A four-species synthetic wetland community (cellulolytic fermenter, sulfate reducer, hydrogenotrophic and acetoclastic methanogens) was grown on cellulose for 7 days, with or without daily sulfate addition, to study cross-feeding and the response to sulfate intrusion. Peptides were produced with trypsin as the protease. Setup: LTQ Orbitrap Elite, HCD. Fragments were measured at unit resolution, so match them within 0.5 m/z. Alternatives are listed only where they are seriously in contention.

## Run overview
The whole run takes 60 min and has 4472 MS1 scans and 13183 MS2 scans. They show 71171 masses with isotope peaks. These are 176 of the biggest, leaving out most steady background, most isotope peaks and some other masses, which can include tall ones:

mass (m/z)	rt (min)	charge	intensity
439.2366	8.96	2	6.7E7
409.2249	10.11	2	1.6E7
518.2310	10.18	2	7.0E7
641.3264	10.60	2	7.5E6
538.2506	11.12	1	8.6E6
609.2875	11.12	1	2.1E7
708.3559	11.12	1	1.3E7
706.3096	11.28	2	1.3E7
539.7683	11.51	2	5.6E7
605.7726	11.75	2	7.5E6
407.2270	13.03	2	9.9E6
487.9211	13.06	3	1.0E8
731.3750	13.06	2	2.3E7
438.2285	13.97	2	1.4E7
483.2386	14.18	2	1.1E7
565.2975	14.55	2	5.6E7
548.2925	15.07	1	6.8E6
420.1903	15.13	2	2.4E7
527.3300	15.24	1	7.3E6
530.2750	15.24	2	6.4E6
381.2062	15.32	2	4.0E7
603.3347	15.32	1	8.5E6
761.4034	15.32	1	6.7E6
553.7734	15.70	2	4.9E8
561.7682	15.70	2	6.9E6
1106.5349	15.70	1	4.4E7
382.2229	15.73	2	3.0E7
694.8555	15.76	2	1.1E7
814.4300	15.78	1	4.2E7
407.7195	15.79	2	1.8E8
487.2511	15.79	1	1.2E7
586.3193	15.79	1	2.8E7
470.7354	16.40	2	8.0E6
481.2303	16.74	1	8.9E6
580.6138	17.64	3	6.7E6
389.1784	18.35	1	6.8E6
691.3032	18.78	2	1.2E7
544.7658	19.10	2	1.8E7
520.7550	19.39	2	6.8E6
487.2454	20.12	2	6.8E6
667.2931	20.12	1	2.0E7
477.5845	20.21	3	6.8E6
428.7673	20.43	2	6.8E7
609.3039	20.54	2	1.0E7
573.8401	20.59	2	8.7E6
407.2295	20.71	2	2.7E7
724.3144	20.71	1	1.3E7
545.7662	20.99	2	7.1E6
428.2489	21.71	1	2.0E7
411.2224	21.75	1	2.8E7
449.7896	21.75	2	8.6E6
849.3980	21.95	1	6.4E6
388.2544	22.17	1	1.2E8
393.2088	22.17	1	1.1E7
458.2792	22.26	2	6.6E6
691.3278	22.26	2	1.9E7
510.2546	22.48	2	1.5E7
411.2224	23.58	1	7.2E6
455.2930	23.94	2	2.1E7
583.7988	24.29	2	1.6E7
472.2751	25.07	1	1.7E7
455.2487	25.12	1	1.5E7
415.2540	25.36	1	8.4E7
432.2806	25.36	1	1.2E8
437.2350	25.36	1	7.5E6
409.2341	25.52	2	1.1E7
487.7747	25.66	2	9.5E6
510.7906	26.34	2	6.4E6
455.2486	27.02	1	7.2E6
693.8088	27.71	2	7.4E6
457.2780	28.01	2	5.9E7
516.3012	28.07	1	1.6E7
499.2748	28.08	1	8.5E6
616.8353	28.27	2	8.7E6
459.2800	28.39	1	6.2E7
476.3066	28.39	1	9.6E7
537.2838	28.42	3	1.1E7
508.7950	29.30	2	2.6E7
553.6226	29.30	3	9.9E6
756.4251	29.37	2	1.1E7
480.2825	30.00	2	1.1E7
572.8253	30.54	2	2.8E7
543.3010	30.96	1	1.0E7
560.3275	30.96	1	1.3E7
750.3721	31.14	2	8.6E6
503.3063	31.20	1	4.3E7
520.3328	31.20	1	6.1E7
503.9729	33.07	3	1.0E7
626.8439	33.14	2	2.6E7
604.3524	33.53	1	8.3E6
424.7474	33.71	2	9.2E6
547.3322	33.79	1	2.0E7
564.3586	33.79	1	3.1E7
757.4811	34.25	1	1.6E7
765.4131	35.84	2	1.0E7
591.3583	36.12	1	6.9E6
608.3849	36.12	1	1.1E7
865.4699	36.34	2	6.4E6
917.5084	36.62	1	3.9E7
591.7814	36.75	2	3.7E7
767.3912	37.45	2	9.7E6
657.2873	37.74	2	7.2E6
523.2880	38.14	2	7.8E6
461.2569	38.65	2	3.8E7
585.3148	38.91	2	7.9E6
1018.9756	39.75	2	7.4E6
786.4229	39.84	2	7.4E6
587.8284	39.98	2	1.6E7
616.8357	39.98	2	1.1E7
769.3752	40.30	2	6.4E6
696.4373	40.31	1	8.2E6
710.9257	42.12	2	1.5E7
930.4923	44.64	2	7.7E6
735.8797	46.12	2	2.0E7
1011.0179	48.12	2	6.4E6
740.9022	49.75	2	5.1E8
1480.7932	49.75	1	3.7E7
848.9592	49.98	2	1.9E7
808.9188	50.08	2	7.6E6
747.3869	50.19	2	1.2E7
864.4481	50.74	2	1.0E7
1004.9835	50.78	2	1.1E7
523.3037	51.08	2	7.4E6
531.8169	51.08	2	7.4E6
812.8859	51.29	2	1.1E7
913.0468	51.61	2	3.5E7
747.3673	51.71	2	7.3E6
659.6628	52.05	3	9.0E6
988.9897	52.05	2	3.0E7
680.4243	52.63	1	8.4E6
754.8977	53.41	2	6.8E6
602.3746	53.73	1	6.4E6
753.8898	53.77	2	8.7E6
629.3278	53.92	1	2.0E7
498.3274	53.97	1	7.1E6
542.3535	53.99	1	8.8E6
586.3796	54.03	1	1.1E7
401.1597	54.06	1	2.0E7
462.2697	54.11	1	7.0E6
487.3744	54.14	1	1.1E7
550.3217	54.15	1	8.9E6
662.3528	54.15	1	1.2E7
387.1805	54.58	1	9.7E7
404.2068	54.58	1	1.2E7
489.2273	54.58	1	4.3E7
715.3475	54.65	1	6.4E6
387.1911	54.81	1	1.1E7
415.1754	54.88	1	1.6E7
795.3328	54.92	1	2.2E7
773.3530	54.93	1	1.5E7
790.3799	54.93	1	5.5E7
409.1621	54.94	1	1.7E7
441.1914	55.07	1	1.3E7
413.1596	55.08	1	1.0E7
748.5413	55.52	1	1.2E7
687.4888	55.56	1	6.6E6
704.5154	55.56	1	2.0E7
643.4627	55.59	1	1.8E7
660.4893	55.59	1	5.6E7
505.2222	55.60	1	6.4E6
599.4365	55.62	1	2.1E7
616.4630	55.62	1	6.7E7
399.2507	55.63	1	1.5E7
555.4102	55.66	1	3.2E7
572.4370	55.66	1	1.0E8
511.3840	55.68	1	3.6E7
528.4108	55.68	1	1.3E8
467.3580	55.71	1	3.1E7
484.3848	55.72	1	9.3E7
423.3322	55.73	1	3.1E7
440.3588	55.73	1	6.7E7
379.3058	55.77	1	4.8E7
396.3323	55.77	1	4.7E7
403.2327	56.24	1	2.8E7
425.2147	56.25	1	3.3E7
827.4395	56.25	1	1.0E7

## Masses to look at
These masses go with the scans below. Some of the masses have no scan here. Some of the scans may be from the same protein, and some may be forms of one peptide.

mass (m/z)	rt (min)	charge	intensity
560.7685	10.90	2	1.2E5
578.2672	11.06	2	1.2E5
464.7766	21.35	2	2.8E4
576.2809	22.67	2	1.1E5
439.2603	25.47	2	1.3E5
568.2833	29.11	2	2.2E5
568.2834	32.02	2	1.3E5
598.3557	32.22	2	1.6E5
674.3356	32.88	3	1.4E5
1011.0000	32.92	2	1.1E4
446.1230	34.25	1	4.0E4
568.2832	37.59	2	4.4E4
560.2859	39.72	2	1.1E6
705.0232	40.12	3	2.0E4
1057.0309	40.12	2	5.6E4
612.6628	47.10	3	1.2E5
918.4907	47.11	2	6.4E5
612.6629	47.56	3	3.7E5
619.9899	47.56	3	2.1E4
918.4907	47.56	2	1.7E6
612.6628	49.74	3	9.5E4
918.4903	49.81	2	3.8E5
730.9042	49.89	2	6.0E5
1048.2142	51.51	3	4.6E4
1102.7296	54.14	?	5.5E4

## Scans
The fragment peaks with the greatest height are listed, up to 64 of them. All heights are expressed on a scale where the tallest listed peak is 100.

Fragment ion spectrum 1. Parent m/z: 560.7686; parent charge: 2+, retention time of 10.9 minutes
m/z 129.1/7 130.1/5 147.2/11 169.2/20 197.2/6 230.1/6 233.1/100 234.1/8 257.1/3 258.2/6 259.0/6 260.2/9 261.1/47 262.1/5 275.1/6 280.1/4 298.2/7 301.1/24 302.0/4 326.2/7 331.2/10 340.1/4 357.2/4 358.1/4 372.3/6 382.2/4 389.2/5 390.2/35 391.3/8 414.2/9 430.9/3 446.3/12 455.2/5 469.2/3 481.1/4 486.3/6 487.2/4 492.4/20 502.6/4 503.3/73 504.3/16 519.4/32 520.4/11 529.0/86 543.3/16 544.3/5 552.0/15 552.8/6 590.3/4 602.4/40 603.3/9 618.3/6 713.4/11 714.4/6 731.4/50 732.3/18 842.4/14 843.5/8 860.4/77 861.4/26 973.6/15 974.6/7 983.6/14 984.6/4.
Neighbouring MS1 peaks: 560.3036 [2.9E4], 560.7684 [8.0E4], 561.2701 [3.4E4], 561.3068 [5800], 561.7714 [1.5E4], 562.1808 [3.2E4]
Suggested sequence: M[+15.9949]LEEVGGNQK
Confidence: secure
Next best: none found
Fragment matches: 129.1 y(1)-H2O | 147.2 y(1) | 233.1 a(2) | 257.1 y(2)-H2O | 258.2 y(2)-NH3 | 261.1 b(2) | 275.1 y(2) | 389.2 y(3) | 390.2 b(3) | 391.3 b(3) iso1 | 430.9 y(8)(2+) | 446.3 y(4) | 486.3 y(5)-NH3 | 503.3 y(5) | 504.3 y(5) iso1 | 552.0 precursor-H2O(2+) | 590.3 a(5) | 602.4 y(6) | 603.3 y(6) iso1 | 618.3 b(5) | 713.4 y(7)-H2O | 731.4 y(7) | 842.4 y(8)-H2O | 860.4 y(8) | 861.4 y(8) iso1 | 973.6 y(9)

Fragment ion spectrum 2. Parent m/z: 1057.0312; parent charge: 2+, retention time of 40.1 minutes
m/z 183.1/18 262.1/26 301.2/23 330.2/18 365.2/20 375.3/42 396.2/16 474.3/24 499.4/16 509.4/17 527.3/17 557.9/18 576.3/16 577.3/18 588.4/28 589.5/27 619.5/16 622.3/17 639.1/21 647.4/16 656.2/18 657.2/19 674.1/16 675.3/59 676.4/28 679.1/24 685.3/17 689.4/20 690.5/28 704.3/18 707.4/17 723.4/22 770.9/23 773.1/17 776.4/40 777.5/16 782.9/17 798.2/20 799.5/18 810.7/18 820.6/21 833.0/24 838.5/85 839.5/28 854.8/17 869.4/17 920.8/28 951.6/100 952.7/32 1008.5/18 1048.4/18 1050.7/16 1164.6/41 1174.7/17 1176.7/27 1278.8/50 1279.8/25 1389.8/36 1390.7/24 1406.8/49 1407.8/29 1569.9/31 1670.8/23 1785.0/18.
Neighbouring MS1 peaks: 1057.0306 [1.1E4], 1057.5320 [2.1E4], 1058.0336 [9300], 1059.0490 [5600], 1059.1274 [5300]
Suggested sequence: ISGANTYQNNVLYSNVLDK
Confidence: secure
Next best: none found
Fragment matches: 183.1 b(2)-H2O | 262.1 y(2) | 301.2 a(4) | 375.3 y(3) | 474.3 y(4) | 527.3 b(6)-NH3 | 588.4 y(5) | 675.3 y(6) | 676.4 y(6) iso1 | 689.4 b(7)-H2O | 707.4 b(7) | 776.4 y(13)-H2O(2+) | 838.5 y(7) | 839.5 y(7) iso1 | 951.6 y(8) | 952.7 y(8) iso1 | 1048.4 precursor-H2O(2+) | 1050.7 y(9) | 1164.6 y(10) | 1278.8 y(11) | 1279.8 y(11) iso1 | 1389.8 y(12)-NH3 | 1390.7 y(12)-NH3 iso1 | 1406.8 y(12) | 1407.8 y(12) iso1 | 1569.9 y(13) | 1670.8 y(14) | 1785.0 y(15)

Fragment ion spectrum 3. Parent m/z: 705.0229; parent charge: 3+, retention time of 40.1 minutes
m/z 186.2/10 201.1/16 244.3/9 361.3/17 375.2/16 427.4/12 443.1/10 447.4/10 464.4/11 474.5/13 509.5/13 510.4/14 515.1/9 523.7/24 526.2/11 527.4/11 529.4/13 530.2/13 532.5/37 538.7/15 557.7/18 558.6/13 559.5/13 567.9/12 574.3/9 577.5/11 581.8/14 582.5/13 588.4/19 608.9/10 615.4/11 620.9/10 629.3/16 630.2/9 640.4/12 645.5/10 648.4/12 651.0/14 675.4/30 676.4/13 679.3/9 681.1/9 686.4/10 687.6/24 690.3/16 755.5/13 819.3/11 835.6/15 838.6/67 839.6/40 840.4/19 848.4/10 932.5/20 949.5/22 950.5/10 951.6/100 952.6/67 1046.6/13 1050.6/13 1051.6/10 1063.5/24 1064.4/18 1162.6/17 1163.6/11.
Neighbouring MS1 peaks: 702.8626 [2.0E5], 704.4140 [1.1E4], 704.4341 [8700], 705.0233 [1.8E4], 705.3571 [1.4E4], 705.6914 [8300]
The same neutral mass as scan 2, at another charge and at about the same time. Recurring here: that scan's y(3), y(4), y(5), y(6), y(7), y(8) and y(9).
Suggested sequence: ISGANTYQNNVLYSNVLDK
Confidence: secure
Next best: none found
Fragment matches: 201.1 b(2) | 244.3 y(2)-H2O | 375.2 y(3) | 443.1 b(5) | 474.5 y(4) | 526.2 y(9)(2+) or b(6)-H2O | 527.4 b(6)-NH3 | 532.5 b(10)(2+) | 581.8 b(11)(2+) | 588.4 y(5) | 675.4 y(6) | 676.4 y(6) iso1 | 835.6 b(8) | 838.6 y(7) | 839.6 y(7) iso1 | 949.5 b(9) | 950.5 b(9) iso1 | 951.6 y(8) | 952.6 y(8) iso1 | 1050.6 y(9) | 1051.6 y(9) iso1 | 1063.5 b(10) | 1064.4 b(10) iso1 | 1162.6 b(11) | 1163.6 b(11) iso1

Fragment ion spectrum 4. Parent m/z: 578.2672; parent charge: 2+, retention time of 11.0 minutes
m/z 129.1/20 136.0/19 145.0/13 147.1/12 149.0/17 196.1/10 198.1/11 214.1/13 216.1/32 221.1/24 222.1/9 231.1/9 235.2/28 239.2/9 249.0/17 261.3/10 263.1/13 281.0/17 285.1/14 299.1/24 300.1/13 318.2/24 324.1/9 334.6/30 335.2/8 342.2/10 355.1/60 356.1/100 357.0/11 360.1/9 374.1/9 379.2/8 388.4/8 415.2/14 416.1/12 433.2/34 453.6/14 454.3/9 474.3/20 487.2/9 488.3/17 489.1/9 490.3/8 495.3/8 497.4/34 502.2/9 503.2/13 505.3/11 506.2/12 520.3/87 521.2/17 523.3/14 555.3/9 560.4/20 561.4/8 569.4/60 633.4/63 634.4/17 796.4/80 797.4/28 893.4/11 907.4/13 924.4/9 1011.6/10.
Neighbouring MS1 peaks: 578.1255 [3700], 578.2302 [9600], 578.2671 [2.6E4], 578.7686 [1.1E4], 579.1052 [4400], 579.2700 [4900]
Suggested sequence: GSSQYISDGNK
Confidence: secure
Next best: none found
Fragment matches: 129.1 y(1)-H2O | 136.0 immonium Y | 145.0 b(2) | 147.1 y(1) | 214.1 b(3)-H2O | 261.3 y(2) | 318.2 y(3) | 342.2 b(4)-H2O | 360.1 b(4) | 415.2 y(4)-H2O | 433.2 y(4) | 497.4 y(9)-H2O(2+) | 502.2 y(5)-H2O | 503.2 y(5)-NH3 | 505.3 b(5)-H2O | 506.2 b(5)-NH3 or y(9)(2+) | 520.3 y(5) | 521.2 y(5) iso1 | 523.3 b(5) | 569.4 precursor-H2O(2+) | 633.4 y(6) | 634.4 y(6) iso1 | 796.4 y(7) | 797.4 y(7) iso1 | 907.4 y(8)-NH3 | 924.4 y(8) | 1011.6 y(9)

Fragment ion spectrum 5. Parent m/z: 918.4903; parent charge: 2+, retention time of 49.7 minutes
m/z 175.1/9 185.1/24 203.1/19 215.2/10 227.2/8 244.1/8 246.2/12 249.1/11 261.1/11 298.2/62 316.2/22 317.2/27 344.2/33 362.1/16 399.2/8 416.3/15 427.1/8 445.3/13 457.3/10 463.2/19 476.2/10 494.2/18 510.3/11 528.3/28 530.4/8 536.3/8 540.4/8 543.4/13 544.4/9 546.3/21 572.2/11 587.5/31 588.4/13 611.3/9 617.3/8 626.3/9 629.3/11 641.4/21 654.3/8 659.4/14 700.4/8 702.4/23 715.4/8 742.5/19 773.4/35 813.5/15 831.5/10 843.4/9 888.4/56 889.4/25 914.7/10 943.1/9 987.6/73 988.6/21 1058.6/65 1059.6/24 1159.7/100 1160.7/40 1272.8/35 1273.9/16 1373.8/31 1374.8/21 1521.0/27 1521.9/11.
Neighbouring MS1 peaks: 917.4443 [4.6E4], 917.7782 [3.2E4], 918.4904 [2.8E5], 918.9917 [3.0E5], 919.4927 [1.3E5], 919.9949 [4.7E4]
Suggested sequence: TTIFTLTAVDADGNVAVK
Confidence: secure
Next best: none found
Fragment matches: 175.1 a(2) | 185.1 b(2)-H2O | 203.1 b(2) | 246.2 y(2) | 298.2 b(3)-H2O | 316.2 b(3) | 317.2 y(3) | 399.2 y(4)-NH3 | 416.3 y(4) | 445.3 b(4)-H2O | 463.2 b(4) | 494.2 y(10)(2+) | 530.4 y(5) | 536.3 a(5) | 546.3 b(5)-H2O | 587.5 y(6) | 588.4 y(6) iso1 | 659.4 b(6)-H2O | 702.4 y(7) | 773.4 y(8) | 831.5 b(8)-H2O | 888.4 y(9) | 889.4 y(9) iso1 | 987.6 y(10) | 988.6 y(10) iso1 | 1058.6 y(11) | 1059.6 y(11) iso1 | 1159.7 y(12) | 1160.7 y(12) iso1 | 1272.8 y(13) | 1273.9 y(13) iso1 | 1373.8 y(14) | 1374.8 y(14) iso1 | 1521.0 y(15) | 1521.9 y(15) iso1

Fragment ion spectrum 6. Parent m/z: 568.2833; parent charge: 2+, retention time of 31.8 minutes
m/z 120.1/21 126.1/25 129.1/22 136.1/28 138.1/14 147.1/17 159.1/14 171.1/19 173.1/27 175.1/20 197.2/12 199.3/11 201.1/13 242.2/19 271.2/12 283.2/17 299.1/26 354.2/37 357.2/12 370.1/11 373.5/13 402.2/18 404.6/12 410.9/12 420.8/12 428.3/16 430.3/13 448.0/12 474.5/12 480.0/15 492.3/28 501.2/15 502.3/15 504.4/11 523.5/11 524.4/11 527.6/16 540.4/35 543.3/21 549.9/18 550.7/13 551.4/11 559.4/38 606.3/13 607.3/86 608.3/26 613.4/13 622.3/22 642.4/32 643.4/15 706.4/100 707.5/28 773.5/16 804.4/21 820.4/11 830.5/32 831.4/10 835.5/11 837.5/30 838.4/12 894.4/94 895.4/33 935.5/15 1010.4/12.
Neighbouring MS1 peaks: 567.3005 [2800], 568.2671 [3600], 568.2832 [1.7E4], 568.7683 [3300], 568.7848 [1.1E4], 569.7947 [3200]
Suggested sequence: AGLGMVDGM[+15.9949]LR
Confidence: secure
Next best: none found
Fragment matches: 129.1 b(2) | 175.1 y(1) | 242.2 b(3) | 271.2 a(4) or y(2)-NH3 | 299.1 b(4) | 430.3 b(5) | 492.3 y(4) | 504.4 y(9)(2+) | 559.4 precursor-H2O(2+) | 607.3 y(5) | 608.3 y(5) iso1 | 706.4 y(6) | 707.5 y(6) iso1 | 820.4 y(7)-NH3 or a(9) | 830.5 b(9)-H2O | 831.4 b(9)-H2O iso1 | 837.5 y(7) | 838.4 y(7) iso1 | 894.4 y(8) | 895.4 y(8) iso1

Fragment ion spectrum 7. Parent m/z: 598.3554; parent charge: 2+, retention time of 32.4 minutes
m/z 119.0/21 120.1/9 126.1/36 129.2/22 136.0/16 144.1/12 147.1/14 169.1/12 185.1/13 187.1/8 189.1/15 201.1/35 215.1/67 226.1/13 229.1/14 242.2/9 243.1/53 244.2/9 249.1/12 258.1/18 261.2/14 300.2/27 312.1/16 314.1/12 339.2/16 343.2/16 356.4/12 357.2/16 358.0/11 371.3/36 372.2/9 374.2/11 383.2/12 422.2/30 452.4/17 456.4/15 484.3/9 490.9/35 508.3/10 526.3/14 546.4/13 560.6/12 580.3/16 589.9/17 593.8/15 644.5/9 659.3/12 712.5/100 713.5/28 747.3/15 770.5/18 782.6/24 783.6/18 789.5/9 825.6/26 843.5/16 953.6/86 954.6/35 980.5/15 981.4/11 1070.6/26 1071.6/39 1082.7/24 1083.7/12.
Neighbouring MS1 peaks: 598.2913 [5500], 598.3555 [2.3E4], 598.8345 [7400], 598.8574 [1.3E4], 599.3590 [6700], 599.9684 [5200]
Suggested sequence: IEGALPQIINK
Confidence: secure
Next best: none found
Fragment matches: 129.2 y(1)-H2O | 147.1 y(1) | 215.1 a(2) | 243.1 b(2) | 261.2 y(2) | 300.2 b(3) | 343.2 a(4) | 371.3 b(4) | 372.2 b(4) iso1 | 374.2 y(3) | 484.3 b(5) | 712.5 y(6) | 713.5 y(6) iso1 | 825.6 y(7) | 953.6 y(9) | 954.6 y(9) iso1 | 1082.7 y(10) | 1083.7 y(10) iso1

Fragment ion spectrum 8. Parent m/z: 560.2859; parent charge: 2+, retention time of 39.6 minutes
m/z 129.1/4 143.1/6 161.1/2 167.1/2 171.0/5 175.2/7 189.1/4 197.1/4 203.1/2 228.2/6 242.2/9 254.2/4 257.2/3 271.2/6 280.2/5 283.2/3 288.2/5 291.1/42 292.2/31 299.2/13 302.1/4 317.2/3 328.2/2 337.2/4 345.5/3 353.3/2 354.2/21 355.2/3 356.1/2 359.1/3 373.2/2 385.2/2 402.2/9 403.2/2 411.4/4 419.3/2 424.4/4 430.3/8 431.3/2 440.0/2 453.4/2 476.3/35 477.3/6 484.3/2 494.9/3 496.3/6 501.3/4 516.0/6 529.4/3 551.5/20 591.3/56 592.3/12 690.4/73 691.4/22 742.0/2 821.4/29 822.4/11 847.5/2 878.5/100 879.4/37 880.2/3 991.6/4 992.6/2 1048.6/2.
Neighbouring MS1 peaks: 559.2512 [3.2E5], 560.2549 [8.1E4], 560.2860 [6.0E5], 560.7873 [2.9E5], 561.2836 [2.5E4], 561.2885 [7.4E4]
Against scan 6, this peptide measures about 15.99 Da lighter. The peaks in common include that scan's b(2), b(3), b(4), b(5) and y(1). Moved by the same mass: scan 6's y(4) to 476.3, y(5) to 591.3, y(6) to 690.4, y(7) to 821.4, y(8) to 878.5.
Suggested sequence: AGLGMVDGMLR
Confidence: secure
Next best: none found
Fragment matches: 129.1 b(2) | 175.2 y(1) | 242.2 b(3) | 288.2 y(2) | 299.2 b(4) | 411.4 y(7)(2+) | 419.3 y(3) | 430.3 b(5) | 431.3 b(5) iso1 | 476.3 y(4) | 477.3 y(4) iso1 | 496.3 y(9)(2+) | 501.3 a(6) | 529.4 b(6) | 551.5 precursor-H2O(2+) | 591.3 y(5) | 592.3 y(5) iso1 | 690.4 y(6) | 691.4 y(6) iso1 | 821.4 y(7) | 822.4 y(7) iso1 | 878.5 y(8) | 879.4 y(8) iso1 | 991.6 y(9) | 992.6 y(9) iso1 | 1048.6 y(10)

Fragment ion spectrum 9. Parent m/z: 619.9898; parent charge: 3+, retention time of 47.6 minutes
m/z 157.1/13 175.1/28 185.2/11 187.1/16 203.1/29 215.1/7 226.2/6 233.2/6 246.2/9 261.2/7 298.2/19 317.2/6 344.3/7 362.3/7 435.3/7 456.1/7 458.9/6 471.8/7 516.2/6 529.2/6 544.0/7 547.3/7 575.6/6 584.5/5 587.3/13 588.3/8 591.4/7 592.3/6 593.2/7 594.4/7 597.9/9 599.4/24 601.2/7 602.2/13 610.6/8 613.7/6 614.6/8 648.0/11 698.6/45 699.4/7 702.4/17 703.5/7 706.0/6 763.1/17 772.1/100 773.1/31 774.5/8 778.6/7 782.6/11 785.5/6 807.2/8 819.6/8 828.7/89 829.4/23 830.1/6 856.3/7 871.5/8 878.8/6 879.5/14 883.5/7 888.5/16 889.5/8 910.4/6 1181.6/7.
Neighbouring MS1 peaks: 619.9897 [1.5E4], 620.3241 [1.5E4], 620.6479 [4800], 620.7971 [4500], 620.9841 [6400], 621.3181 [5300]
Relative to scan 5, the neutral mass is about 21.98 Da heavier. Recurring here: scan 5's b(2), y(2), y(3), y(6) and y(7). Shifted by that mass: scan 5's y(9) to 910.4, y(12) to 1181.6.
Suggested sequence: TTIFTLTAVDADGNVAVK and a sodium ion in place of a proton (+21.982 Da), position not fixed by the fragments
Confidence: probable
Next best: none found
Fragment matches: 175.1 a(2) | 185.2 b(2)-H2O | 203.1 b(2) | 246.2 y(2) | 298.2 b(3)-H2O | 317.2 y(3) | 435.3 a(4) | 587.3 y(6) | 591.4 y(12)(2+) | 648.0 y(13)(2+) | 698.6 y(14)(2+) | 702.4 y(7) | 703.5 y(7) iso1 | 772.1 y(15)(2+) | 819.6 y(16)-H2O(2+) | 828.7 y(16)(2+) | 910.4 y(9) | 1181.6 y(12)

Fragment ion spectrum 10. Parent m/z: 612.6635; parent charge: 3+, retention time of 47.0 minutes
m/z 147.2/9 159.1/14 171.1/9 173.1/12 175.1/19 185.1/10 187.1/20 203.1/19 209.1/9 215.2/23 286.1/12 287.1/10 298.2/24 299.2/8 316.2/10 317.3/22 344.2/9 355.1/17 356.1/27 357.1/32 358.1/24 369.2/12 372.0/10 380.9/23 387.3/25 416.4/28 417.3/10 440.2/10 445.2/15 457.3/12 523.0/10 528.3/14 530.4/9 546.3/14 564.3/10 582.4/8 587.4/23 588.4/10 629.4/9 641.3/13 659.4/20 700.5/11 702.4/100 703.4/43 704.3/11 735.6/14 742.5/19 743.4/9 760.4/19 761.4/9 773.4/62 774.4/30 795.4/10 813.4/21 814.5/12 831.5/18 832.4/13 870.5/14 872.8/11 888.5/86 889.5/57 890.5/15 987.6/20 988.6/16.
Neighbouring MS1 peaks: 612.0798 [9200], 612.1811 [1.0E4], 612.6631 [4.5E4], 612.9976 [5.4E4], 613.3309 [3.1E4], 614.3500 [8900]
Same neutral mass as scan 5, in a different charge state, but 3 min earlier. The peaks in common include that scan's y(3), y(4), y(5), y(6), y(7), y(8), y(9) and y(10).
Suggested sequence: TTIFTLTAVDADGNVAVK
Confidence: secure
Next best: none found
Fragment matches: 147.2 y(1) | 175.1 a(2) | 185.1 b(2)-H2O | 203.1 b(2) | 298.2 b(3)-H2O | 316.2 b(3) | 317.3 y(3) | 387.3 y(8)(2+) | 416.4 y(4) | 417.3 y(4) iso1 | 530.4 y(5) | 546.3 b(5)-H2O | 564.3 b(5) | 587.4 y(6) | 588.4 y(6) iso1 | 659.4 b(6)-H2O | 702.4 y(7) | 703.4 y(7) iso1 | 760.4 b(15)(2+) or b(7)-H2O | 773.4 y(8) | 774.4 y(8) iso1 | 831.5 b(8)-H2O | 888.5 y(9) | 889.5 y(9) iso1 | 987.6 y(10) | 988.6 y(10) iso1

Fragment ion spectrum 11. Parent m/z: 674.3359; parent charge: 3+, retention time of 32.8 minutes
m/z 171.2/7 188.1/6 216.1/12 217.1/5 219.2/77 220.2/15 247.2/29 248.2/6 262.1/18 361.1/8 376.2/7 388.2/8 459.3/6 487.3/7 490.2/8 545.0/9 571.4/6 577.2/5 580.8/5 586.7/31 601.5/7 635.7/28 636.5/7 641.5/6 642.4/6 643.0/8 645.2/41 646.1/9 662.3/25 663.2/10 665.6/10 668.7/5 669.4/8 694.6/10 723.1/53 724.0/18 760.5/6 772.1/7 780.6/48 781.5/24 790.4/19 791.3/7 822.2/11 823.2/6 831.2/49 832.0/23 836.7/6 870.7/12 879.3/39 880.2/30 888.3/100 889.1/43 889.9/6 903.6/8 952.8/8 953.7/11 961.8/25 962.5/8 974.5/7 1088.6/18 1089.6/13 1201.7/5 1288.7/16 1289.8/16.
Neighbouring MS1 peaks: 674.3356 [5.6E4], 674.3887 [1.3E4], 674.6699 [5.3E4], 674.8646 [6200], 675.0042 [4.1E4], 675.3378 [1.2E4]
Suggested sequence: VFNTDGVSINALKGDNNDK
Confidence: secure
Next best: none found
Fragment matches: 219.2 a(2) | 247.2 b(2) | 262.1 y(2) | 361.1 b(3) | 376.2 y(3) | 490.2 y(4) | 545.0 y(10)(2+) | 577.2 b(5) | 601.5 y(11)(2+) | 641.5 y(18)(3+) | 645.2 y(12)(2+) | 662.3 y(6) | 663.2 y(6) iso1 | 694.6 y(13)(2+) | 723.1 y(14)(2+) | 780.6 y(15)(2+) | 790.4 y(7) | 791.3 y(7) iso1 | 831.2 y(16)(2+) | 888.3 y(17)(2+) | 903.6 y(8) | 961.8 y(18)(2+) | 974.5 y(9) | 1088.6 y(10) | 1089.6 y(10) iso1 | 1201.7 y(11) | 1288.7 y(12) | 1289.8 y(12) iso1

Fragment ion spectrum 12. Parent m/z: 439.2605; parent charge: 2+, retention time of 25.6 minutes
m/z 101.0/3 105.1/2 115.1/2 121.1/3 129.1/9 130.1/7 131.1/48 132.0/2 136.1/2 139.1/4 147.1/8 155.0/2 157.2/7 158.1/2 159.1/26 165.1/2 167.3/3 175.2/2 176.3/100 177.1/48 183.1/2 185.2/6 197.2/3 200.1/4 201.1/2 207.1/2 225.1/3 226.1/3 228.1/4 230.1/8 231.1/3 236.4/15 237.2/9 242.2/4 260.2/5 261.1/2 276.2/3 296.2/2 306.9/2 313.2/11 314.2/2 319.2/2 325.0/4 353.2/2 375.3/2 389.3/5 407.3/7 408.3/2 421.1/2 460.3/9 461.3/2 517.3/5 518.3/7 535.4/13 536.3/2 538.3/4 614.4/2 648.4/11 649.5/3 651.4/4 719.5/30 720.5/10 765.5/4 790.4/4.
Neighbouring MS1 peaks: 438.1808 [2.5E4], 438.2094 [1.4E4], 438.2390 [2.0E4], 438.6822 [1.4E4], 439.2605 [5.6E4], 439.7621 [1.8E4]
Suggested sequence: SAAIQFIK
Confidence: secure
Next best: none found
Fragment matches: 129.1 y(1)-H2O | 131.1 a(2) | 147.1 y(1) | 159.1 b(2) | 230.1 b(3) | 242.2 y(2)-H2O | 260.2 y(2) | 389.3 y(3)-H2O | 407.3 y(3) | 408.3 y(3) iso1 | 517.3 y(4)-H2O | 518.3 y(4)-NH3 | 535.4 y(4) | 536.3 y(4) iso1 | 648.4 y(5) | 649.5 y(5) iso1 | 719.5 y(6) | 720.5 y(6) iso1 | 790.4 y(7)

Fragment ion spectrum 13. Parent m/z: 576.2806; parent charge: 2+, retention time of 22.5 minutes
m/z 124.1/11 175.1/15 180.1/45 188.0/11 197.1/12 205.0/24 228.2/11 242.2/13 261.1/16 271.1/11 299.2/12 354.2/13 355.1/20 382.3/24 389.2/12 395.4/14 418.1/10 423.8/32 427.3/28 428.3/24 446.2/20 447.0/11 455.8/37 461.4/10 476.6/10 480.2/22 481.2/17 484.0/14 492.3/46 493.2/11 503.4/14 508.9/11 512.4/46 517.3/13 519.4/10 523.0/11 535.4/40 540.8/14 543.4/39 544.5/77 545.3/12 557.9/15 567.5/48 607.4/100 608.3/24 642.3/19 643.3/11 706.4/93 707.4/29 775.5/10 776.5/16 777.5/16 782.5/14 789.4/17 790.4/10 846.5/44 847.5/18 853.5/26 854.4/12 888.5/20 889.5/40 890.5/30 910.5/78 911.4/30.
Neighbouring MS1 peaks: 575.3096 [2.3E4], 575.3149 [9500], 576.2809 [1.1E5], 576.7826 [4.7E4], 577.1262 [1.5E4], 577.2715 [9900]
Against scan 6, the neutral mass is about 15.99 Da heavier. Shared peaks include that scan's b(3), b(4), y(1), y(4), y(5) and y(6). Moved by the same mass, divided by the ion's charge: that scan's b(5) to 446.2, y(7) to 853.5, y(8) to 910.5, y(9)(2+) to 512.4.
Suggested sequence: AGLGM[+15.9949]VDGM[+15.9949]LR
Confidence: secure
Next best: none found
Fragment matches: 175.1 y(1) | 242.2 b(3) | 271.1 a(4) or y(2)-NH3 | 299.2 b(4) | 427.3 y(7)(2+) | 446.2 b(5) | 455.8 y(8)(2+) | 492.3 y(4) | 493.2 y(4) iso1 | 512.4 y(9)(2+) | 540.8 y(10)(2+) | 567.5 precursor-H2O(2+) | 607.4 y(5) | 608.3 y(5) iso1 | 642.3 b(7)-H2O | 706.4 y(6) | 707.4 y(6) iso1 | 853.5 y(7) | 854.4 y(7) iso1 | 910.5 y(8) | 911.4 y(8) iso1

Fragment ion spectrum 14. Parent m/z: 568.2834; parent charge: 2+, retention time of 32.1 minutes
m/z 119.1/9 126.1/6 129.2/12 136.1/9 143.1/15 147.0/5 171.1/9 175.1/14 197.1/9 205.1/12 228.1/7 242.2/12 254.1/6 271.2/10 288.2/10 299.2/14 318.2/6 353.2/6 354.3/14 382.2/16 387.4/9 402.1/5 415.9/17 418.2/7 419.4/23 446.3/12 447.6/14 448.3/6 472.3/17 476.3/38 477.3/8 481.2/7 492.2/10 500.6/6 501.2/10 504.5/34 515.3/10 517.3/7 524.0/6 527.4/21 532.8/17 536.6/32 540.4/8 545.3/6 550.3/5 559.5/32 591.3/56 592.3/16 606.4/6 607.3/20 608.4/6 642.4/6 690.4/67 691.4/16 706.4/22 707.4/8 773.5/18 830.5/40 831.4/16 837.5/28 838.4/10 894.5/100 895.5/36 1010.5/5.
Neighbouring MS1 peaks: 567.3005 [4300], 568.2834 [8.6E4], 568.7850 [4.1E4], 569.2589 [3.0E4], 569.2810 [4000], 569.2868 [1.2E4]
Same precursor as scan 6 and at about the same time. A modification may sit on another residue here, which would move the fragments between the two sites. Recurring here: that scan's b(2), b(3), b(4), y(1), y(7), y(8) and y(9)(2+).
Suggested sequence: AGLGM[+15.9949]VDGMLR
Confidence: secure
Next best: none found
Fragment matches: 129.2 b(2) | 175.1 y(1) | 242.2 b(3) | 271.2 a(4) or y(2)-NH3 | 288.2 y(2) | 299.2 b(4) | 418.2 a(5) | 419.4 y(3) or y(7)(2+) | 446.3 b(5) | 476.3 y(4) | 477.3 y(4) iso1 | 504.5 y(9)(2+) | 517.3 a(6) | 524.0 y(10)-H2O(2+) | 532.8 y(10)(2+) | 545.3 b(6) | 559.5 precursor-H2O(2+) | 591.3 y(5) | 592.3 y(5) iso1 | 642.4 b(7)-H2O | 690.4 y(6) | 691.4 y(6) iso1 | 830.5 b(9)-H2O | 831.4 b(9)-H2O iso1 | 837.5 y(7) | 838.4 y(7) iso1 | 894.5 y(8) | 895.5 y(8) iso1

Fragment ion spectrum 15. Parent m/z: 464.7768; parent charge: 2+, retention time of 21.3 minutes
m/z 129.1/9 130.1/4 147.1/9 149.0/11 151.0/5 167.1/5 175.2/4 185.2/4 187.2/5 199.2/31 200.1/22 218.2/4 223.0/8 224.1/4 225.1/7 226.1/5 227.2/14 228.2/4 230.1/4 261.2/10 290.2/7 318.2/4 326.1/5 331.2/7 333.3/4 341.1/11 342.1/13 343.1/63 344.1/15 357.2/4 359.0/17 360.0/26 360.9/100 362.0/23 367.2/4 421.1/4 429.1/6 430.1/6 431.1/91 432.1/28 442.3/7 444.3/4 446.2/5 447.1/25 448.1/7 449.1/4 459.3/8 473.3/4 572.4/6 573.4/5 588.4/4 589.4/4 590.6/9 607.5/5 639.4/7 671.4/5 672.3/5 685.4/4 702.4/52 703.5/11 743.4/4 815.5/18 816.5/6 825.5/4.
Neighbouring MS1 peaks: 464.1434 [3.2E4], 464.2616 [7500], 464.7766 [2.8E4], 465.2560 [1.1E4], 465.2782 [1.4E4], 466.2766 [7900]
Suggested sequence: ILNDIVNK
Confidence: secure
Next best: none found
Fragment matches: 129.1 y(1)-H2O | 147.1 y(1) | 199.2 a(2) | 227.2 b(2) | 261.2 y(2) | 341.1 b(3) | 342.1 y(3)-H2O | 473.3 y(4) | 588.4 y(5) | 685.4 y(6)-NH3 | 702.4 y(6) | 703.5 y(6) iso1 | 815.5 y(7) | 816.5 y(7) iso1

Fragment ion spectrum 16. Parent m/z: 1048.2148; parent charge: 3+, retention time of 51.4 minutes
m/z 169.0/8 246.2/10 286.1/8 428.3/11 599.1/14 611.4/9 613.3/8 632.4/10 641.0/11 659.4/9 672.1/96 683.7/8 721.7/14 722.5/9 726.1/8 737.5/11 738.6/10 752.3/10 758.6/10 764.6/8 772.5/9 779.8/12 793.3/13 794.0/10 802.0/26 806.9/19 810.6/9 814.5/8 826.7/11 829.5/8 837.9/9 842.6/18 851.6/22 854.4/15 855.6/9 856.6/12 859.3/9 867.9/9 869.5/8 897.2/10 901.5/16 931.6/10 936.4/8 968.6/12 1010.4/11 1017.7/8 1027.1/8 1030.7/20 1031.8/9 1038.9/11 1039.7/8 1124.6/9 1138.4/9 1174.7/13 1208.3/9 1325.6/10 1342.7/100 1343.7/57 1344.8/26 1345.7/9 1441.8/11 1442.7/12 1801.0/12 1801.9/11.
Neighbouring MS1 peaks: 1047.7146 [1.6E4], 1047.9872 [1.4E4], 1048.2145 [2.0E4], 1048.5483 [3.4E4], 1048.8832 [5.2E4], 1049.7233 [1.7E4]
Suggested sequence: VKAPEIVSFTADNTEVVPGETVNLAWEVK
Confidence: probable
Next best: none found
Fragment matches: 246.2 y(2) | 632.4 y(5) | 672.1 y(12)(2+) | 721.7 y(13)(2+) | 737.5 b(7) or b(14)(2+) | 802.0 b(15)(2+) | 826.7 y(15)-H2O(2+) | 842.6 b(16)-H2O(2+) or y(7)-NH3 | 851.6 b(16)(2+) | 859.3 y(7) | 1027.1 y(19)-H2O(2+) | 1342.7 y(12) | 1343.7 y(12) iso1 | 1441.8 y(13) | 1442.7 y(13) iso1 | 1801.0 b(17) | 1801.9 b(17) iso1

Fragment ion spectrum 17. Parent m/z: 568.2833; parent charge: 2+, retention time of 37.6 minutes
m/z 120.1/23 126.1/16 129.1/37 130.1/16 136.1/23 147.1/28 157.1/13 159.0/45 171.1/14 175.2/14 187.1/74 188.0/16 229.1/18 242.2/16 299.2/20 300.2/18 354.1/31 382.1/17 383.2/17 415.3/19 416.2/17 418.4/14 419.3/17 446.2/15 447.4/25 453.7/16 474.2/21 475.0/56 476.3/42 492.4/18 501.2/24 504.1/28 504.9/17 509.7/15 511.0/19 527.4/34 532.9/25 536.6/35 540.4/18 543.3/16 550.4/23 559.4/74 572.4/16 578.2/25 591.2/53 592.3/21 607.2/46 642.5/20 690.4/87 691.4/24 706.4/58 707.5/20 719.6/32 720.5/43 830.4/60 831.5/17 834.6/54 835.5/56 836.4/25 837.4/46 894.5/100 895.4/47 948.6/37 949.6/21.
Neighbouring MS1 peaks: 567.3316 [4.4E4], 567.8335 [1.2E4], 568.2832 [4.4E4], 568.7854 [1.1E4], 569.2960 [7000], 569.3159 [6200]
Same precursor as scan 6, but 6 min later. A modification may sit on another residue here, which would move the fragments between the two sites. Shared peaks include scan 6's b(2), b(3), b(4), y(1), y(7) and y(8).
Suggested sequence: AGLGM[+15.9949]VDGMLR
Confidence: favoured
Next best: AGLGMVDGM[+15.9949]LR [outside chance]
Fragment matches under the best match: 129.1 b(2) | 157.1 y(1)-H2O | 175.2 y(1) | 242.2 b(3) | 299.2 b(4) | 419.3 y(3) | 446.2 b(5) | 476.3 y(4) | 532.9 y(10)(2+) | 559.4 precursor-H2O(2+) | 591.2 y(5) | 592.3 y(5) iso1 | 690.4 y(6) | 691.4 y(6) iso1 | 837.4 y(7) | 894.5 y(8) | 895.4 y(8) iso1

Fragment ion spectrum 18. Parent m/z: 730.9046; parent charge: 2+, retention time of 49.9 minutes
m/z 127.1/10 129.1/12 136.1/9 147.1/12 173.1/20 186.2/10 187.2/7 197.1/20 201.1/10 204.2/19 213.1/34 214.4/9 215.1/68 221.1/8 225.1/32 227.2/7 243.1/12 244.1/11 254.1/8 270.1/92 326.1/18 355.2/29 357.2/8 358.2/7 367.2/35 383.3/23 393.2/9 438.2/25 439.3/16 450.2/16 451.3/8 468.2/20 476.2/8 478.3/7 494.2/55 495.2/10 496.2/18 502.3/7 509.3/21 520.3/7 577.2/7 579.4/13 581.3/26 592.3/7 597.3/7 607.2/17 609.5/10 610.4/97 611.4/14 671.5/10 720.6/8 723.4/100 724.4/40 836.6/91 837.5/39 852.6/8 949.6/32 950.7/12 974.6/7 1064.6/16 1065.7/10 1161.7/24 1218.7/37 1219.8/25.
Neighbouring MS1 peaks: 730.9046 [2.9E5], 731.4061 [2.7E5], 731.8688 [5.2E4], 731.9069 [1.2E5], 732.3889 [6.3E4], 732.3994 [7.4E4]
Suggested sequence: ELGPDLLITAAYGK
Confidence: secure
Next best: none found
Fragment matches: 129.1 y(1)-H2O | 136.1 immonium Y | 147.1 y(1) | 186.2 y(2)-H2O | 204.2 y(2) | 215.1 a(2) | 225.1 b(2)-H2O | 243.1 b(2) | 367.2 y(3) | 438.2 y(4) | 494.2 b(5)-H2O | 495.2 b(5)-H2O iso1 | 509.3 y(5) | 581.3 y(11)(2+) | 592.3 y(6)-H2O | 597.3 a(6) | 610.4 y(6) | 611.4 y(6) iso1 | 720.6 b(7)-H2O | 723.4 y(7) | 724.4 y(7) iso1 | 836.6 y(8) | 837.5 y(8) iso1 | 949.6 y(9) | 950.7 y(9) iso1 | 1064.6 y(10) | 1065.7 y(10) iso1 | 1161.7 y(11) | 1218.7 y(12) | 1219.8 y(12) iso1

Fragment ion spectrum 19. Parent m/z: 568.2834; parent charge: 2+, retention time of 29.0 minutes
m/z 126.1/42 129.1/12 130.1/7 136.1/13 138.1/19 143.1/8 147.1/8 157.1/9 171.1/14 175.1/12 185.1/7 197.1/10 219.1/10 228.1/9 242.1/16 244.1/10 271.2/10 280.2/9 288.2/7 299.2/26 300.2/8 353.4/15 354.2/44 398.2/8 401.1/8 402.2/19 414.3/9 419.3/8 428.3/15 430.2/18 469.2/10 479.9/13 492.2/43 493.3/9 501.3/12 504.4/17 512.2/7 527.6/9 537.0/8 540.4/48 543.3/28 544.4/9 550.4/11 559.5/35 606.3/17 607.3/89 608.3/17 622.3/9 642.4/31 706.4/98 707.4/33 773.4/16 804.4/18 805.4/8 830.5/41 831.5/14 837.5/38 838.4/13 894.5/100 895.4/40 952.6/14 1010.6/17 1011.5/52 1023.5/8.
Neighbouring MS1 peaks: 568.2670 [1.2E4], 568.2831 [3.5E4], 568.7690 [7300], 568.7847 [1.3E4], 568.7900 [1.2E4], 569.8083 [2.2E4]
The same precursor as scan 14, but 3 min earlier. A modification may sit on another residue here, which would move the fragments between the two sites. The peaks in common include that scan's b(2), b(3), b(4), y(1), y(2), y(7), y(8) and y(9)(2+).
Suggested sequence: AGLGMVDGM[+15.9949]LR
Confidence: secure
Next best: none found
Fragment matches: 129.1 b(2) | 157.1 y(1)-H2O | 175.1 y(1) | 242.1 b(3) | 271.2 a(4) or y(2)-NH3 | 288.2 y(2) | 299.2 b(4) | 402.2 a(5) | 419.3 y(7)(2+) | 430.2 b(5) | 492.2 y(4) | 493.3 y(4) iso1 | 501.3 a(6) | 504.4 y(9)(2+) | 559.5 precursor-H2O(2+) | 607.3 y(5) | 608.3 y(5) iso1 | 706.4 y(6) | 707.4 y(6) iso1 | 837.5 y(7) | 838.4 y(7) iso1 | 894.5 y(8) | 895.4 y(8) iso1

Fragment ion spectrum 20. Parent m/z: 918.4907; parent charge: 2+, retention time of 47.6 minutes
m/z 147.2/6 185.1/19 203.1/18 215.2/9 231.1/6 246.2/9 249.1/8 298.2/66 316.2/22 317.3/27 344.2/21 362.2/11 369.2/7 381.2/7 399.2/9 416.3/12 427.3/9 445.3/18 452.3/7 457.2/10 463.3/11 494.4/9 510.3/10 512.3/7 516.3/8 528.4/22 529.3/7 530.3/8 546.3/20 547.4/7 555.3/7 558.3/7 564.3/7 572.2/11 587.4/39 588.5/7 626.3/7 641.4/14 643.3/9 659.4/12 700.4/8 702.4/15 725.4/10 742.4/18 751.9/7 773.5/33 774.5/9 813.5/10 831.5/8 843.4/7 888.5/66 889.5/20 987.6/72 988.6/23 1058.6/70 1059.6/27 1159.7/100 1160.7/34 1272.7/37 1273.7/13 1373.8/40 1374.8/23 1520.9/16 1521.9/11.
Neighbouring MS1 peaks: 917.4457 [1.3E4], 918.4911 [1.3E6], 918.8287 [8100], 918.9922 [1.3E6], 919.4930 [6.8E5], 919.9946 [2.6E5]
Same precursor as scan 5, but 2 min earlier. Recurring here: that scan's y(9), y(10), y(10)(2+), y(11), y(12), y(13), y(14) and y(15).
Suggested sequence: TTIFTLTAVDADGNVAVK
Confidence: secure
Next best: none found
Fragment matches: 147.2 y(1) | 185.1 b(2)-H2O | 203.1 b(2) | 246.2 y(2) | 298.2 b(3)-H2O | 316.2 b(3) | 317.3 y(3) | 399.2 y(4)-NH3 | 416.3 y(4) | 445.3 b(4)-H2O | 463.3 b(4) | 494.4 y(10)(2+) | 512.3 y(5)-H2O | 530.3 y(5) | 546.3 b(5)-H2O | 547.4 b(5)-H2O iso1 | 564.3 b(5) | 587.4 y(6) | 588.5 y(6) iso1 | 659.4 b(6)-H2O | 702.4 y(7) | 751.9 y(15)-H2O(2+) | 773.5 y(8) | 774.5 y(8) iso1 | 831.5 b(8)-H2O | 888.5 y(9) | 889.5 y(9) iso1 | 987.6 y(10) | 988.6 y(10) iso1 | 1058.6 y(11) | 1059.6 y(11) iso1 | 1159.7 y(12) | 1160.7 y(12) iso1 | 1272.7 y(13) | 1273.7 y(13) iso1 | 1373.8 y(14) | 1374.8 y(14) iso1 | 1520.9 y(15) | 1521.9 y(15) iso1

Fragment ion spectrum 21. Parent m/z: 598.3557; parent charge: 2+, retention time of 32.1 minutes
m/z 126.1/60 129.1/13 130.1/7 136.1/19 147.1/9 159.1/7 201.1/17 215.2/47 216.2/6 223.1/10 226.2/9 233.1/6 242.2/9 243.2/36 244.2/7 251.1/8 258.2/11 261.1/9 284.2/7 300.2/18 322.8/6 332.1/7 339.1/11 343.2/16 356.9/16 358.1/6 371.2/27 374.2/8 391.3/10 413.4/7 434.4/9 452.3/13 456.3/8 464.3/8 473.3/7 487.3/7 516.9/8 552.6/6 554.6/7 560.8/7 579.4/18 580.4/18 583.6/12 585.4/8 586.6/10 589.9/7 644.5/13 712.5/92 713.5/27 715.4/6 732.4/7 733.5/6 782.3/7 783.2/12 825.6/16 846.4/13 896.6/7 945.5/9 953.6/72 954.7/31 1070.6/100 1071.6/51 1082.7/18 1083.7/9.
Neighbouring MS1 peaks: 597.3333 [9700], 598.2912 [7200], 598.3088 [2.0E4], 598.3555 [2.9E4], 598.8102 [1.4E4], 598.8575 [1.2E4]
Same precursor as scan 7 and at about the same time. Shared peaks include that scan's b(4), y(1), y(2), y(3), y(6), y(7), y(9) and y(10).
Suggested sequence: IEGALPQIINK
Confidence: secure
Next best: none found
Fragment matches: 129.1 y(1)-H2O | 147.1 y(1) | 215.2 a(2) | 226.2 b(2)-NH3 | 243.2 b(2) | 261.1 y(2) | 300.2 b(3) | 343.2 a(4) | 356.9 y(6)(2+) | 371.2 b(4) | 374.2 y(3) | 413.4 y(7)(2+) | 456.3 a(5) | 487.3 y(4) | 712.5 y(6) | 713.5 y(6) iso1 | 825.6 y(7) | 896.6 y(8) | 953.6 y(9) | 954.7 y(9) iso1 | 1082.7 y(10) | 1083.7 y(10) iso1

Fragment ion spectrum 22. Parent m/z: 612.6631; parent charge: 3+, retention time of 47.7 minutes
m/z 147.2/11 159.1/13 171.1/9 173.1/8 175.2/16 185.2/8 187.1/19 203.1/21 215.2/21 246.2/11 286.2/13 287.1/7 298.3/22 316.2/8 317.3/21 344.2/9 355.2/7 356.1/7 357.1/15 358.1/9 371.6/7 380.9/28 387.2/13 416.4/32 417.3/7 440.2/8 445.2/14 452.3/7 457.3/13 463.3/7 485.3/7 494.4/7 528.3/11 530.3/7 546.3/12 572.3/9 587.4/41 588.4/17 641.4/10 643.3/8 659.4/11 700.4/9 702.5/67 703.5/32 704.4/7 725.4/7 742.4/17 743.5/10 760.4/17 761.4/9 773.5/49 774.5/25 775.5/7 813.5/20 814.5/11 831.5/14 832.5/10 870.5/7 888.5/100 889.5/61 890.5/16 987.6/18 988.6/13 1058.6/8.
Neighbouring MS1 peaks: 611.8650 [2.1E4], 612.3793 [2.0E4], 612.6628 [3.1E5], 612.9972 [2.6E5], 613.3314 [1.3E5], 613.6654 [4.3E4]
The same neutral mass as scan 20, in a different charge state and at about the same time. Recurring here: scan 20's y(5), y(6), y(7), y(8), y(9), y(10), y(10)(2+) and y(11).
Suggested sequence: TTIFTLTAVDADGNVAVK
Confidence: secure
Next best: none found
Fragment matches: 147.2 y(1) | 175.2 a(2) | 185.2 b(2)-H2O | 203.1 b(2) | 246.2 y(2) | 298.3 b(3)-H2O | 316.2 b(3) | 317.3 y(3) | 387.2 y(8)(2+) | 416.4 y(4) | 417.3 y(4) iso1 | 463.3 b(4) | 485.3 y(10)-H2O(2+) | 494.4 y(10)(2+) | 530.3 y(5) | 546.3 b(5)-H2O | 587.4 y(6) | 588.4 y(6) iso1 | 659.4 b(6)-H2O | 702.5 y(7) | 703.5 y(7) iso1 | 760.4 b(15)(2+) or b(7)-H2O | 773.5 y(8) | 774.5 y(8) iso1 | 831.5 b(8)-H2O | 832.5 b(8)-H2O iso1 | 870.5 y(9)-H2O | 888.5 y(9) | 889.5 y(9) iso1 | 987.6 y(10) | 988.6 y(10) iso1 | 1058.6 y(11)

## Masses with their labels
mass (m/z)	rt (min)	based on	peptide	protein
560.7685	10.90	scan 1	M[+15.9949]LEEVGGNQK	Polysaccharide deacetylase (B8I197)
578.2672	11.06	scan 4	GSSQYISDGNK	Polysaccharide deacetylase (B8I197)
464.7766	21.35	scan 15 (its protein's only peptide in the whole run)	ILNDIVNK	Orn/DAP/Arg decarboxylase 2 (B8I674) (rests on one peptide)
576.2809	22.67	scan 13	AGLGM[+15.9949]VDGM[+15.9949]LR	upp
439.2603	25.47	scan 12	SAAIQFIK	upp
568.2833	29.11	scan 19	AGLGMVDGM[+15.9949]LR	upp
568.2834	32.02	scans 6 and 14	AGLGMVDGM[+15.9949]LR	upp
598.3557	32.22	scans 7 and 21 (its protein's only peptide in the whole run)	IEGALPQIINK	Resolvase domain protein (B8I938) (rests on one peptide)
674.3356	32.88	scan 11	VFNTDGVSINALKGDNNDK	HYR domain-containing protein (B8I0G1)
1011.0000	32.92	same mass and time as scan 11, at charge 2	VFNTDGVSINALKGDNNDK	HYR domain-containing protein (B8I0G1)
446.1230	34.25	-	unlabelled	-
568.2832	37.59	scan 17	AGLGM[+15.9949]VDGMLR (site uncertain)	upp
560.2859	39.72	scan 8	AGLGMVDGMLR	upp
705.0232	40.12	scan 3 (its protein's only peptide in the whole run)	ISGANTYQNNVLYSNVLDK	Uncharacterized protein (B8I8G7) (rests on one peptide)
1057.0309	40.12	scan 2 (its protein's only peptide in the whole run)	ISGANTYQNNVLYSNVLDK	Uncharacterized protein (B8I8G7) (rests on one peptide)
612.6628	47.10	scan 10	TTIFTLTAVDADGNVAVK	HYR domain-containing protein (B8I0G1)
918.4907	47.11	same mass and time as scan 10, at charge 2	TTIFTLTAVDADGNVAVK	HYR domain-containing protein (B8I0G1)
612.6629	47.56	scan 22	TTIFTLTAVDADGNVAVK	HYR domain-containing protein (B8I0G1)
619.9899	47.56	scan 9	TTIFTLTAVDADGNVAVK with a sodium ion in place of a proton (+21.982 Da) (unlocalised)	HYR domain-containing protein (B8I0G1)
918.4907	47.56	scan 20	TTIFTLTAVDADGNVAVK	HYR domain-containing protein (B8I0G1)
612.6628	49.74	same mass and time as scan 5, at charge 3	TTIFTLTAVDADGNVAVK	HYR domain-containing protein (B8I0G1)
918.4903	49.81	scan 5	TTIFTLTAVDADGNVAVK	HYR domain-containing protein (B8I0G1)
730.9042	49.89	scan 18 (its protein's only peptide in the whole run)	ELGPDLLITAAYGK	fmt (rests on one peptide)
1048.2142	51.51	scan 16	VKAPEIVSFTADNTEVVPGETVNLAWEVK	HYR domain-containing protein (B8I0G1)
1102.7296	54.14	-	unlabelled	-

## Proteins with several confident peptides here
- Scans 1 and 4: 2 peptides of Polysaccharide deacetylase (Ccel_1341, B8I197). These scans cover residues 244-253 and 343-353 of its 379 residues.
- Scans 5, 9, 10, 11, 16, 20 and 22: 3 peptides of HYR domain-containing protein (Ccel_3197, B8I0G1). These scans cover residues 140-158, 275-303 and 412-429 of its 438 residues.
- Scans 6, 8, 12, 13, 14, 17 and 19: 2 peptides of Uracil phosphoribosyltransferase (upp, B8I567). These scans cover residues 80-90 and 141-148 of its 209 residues.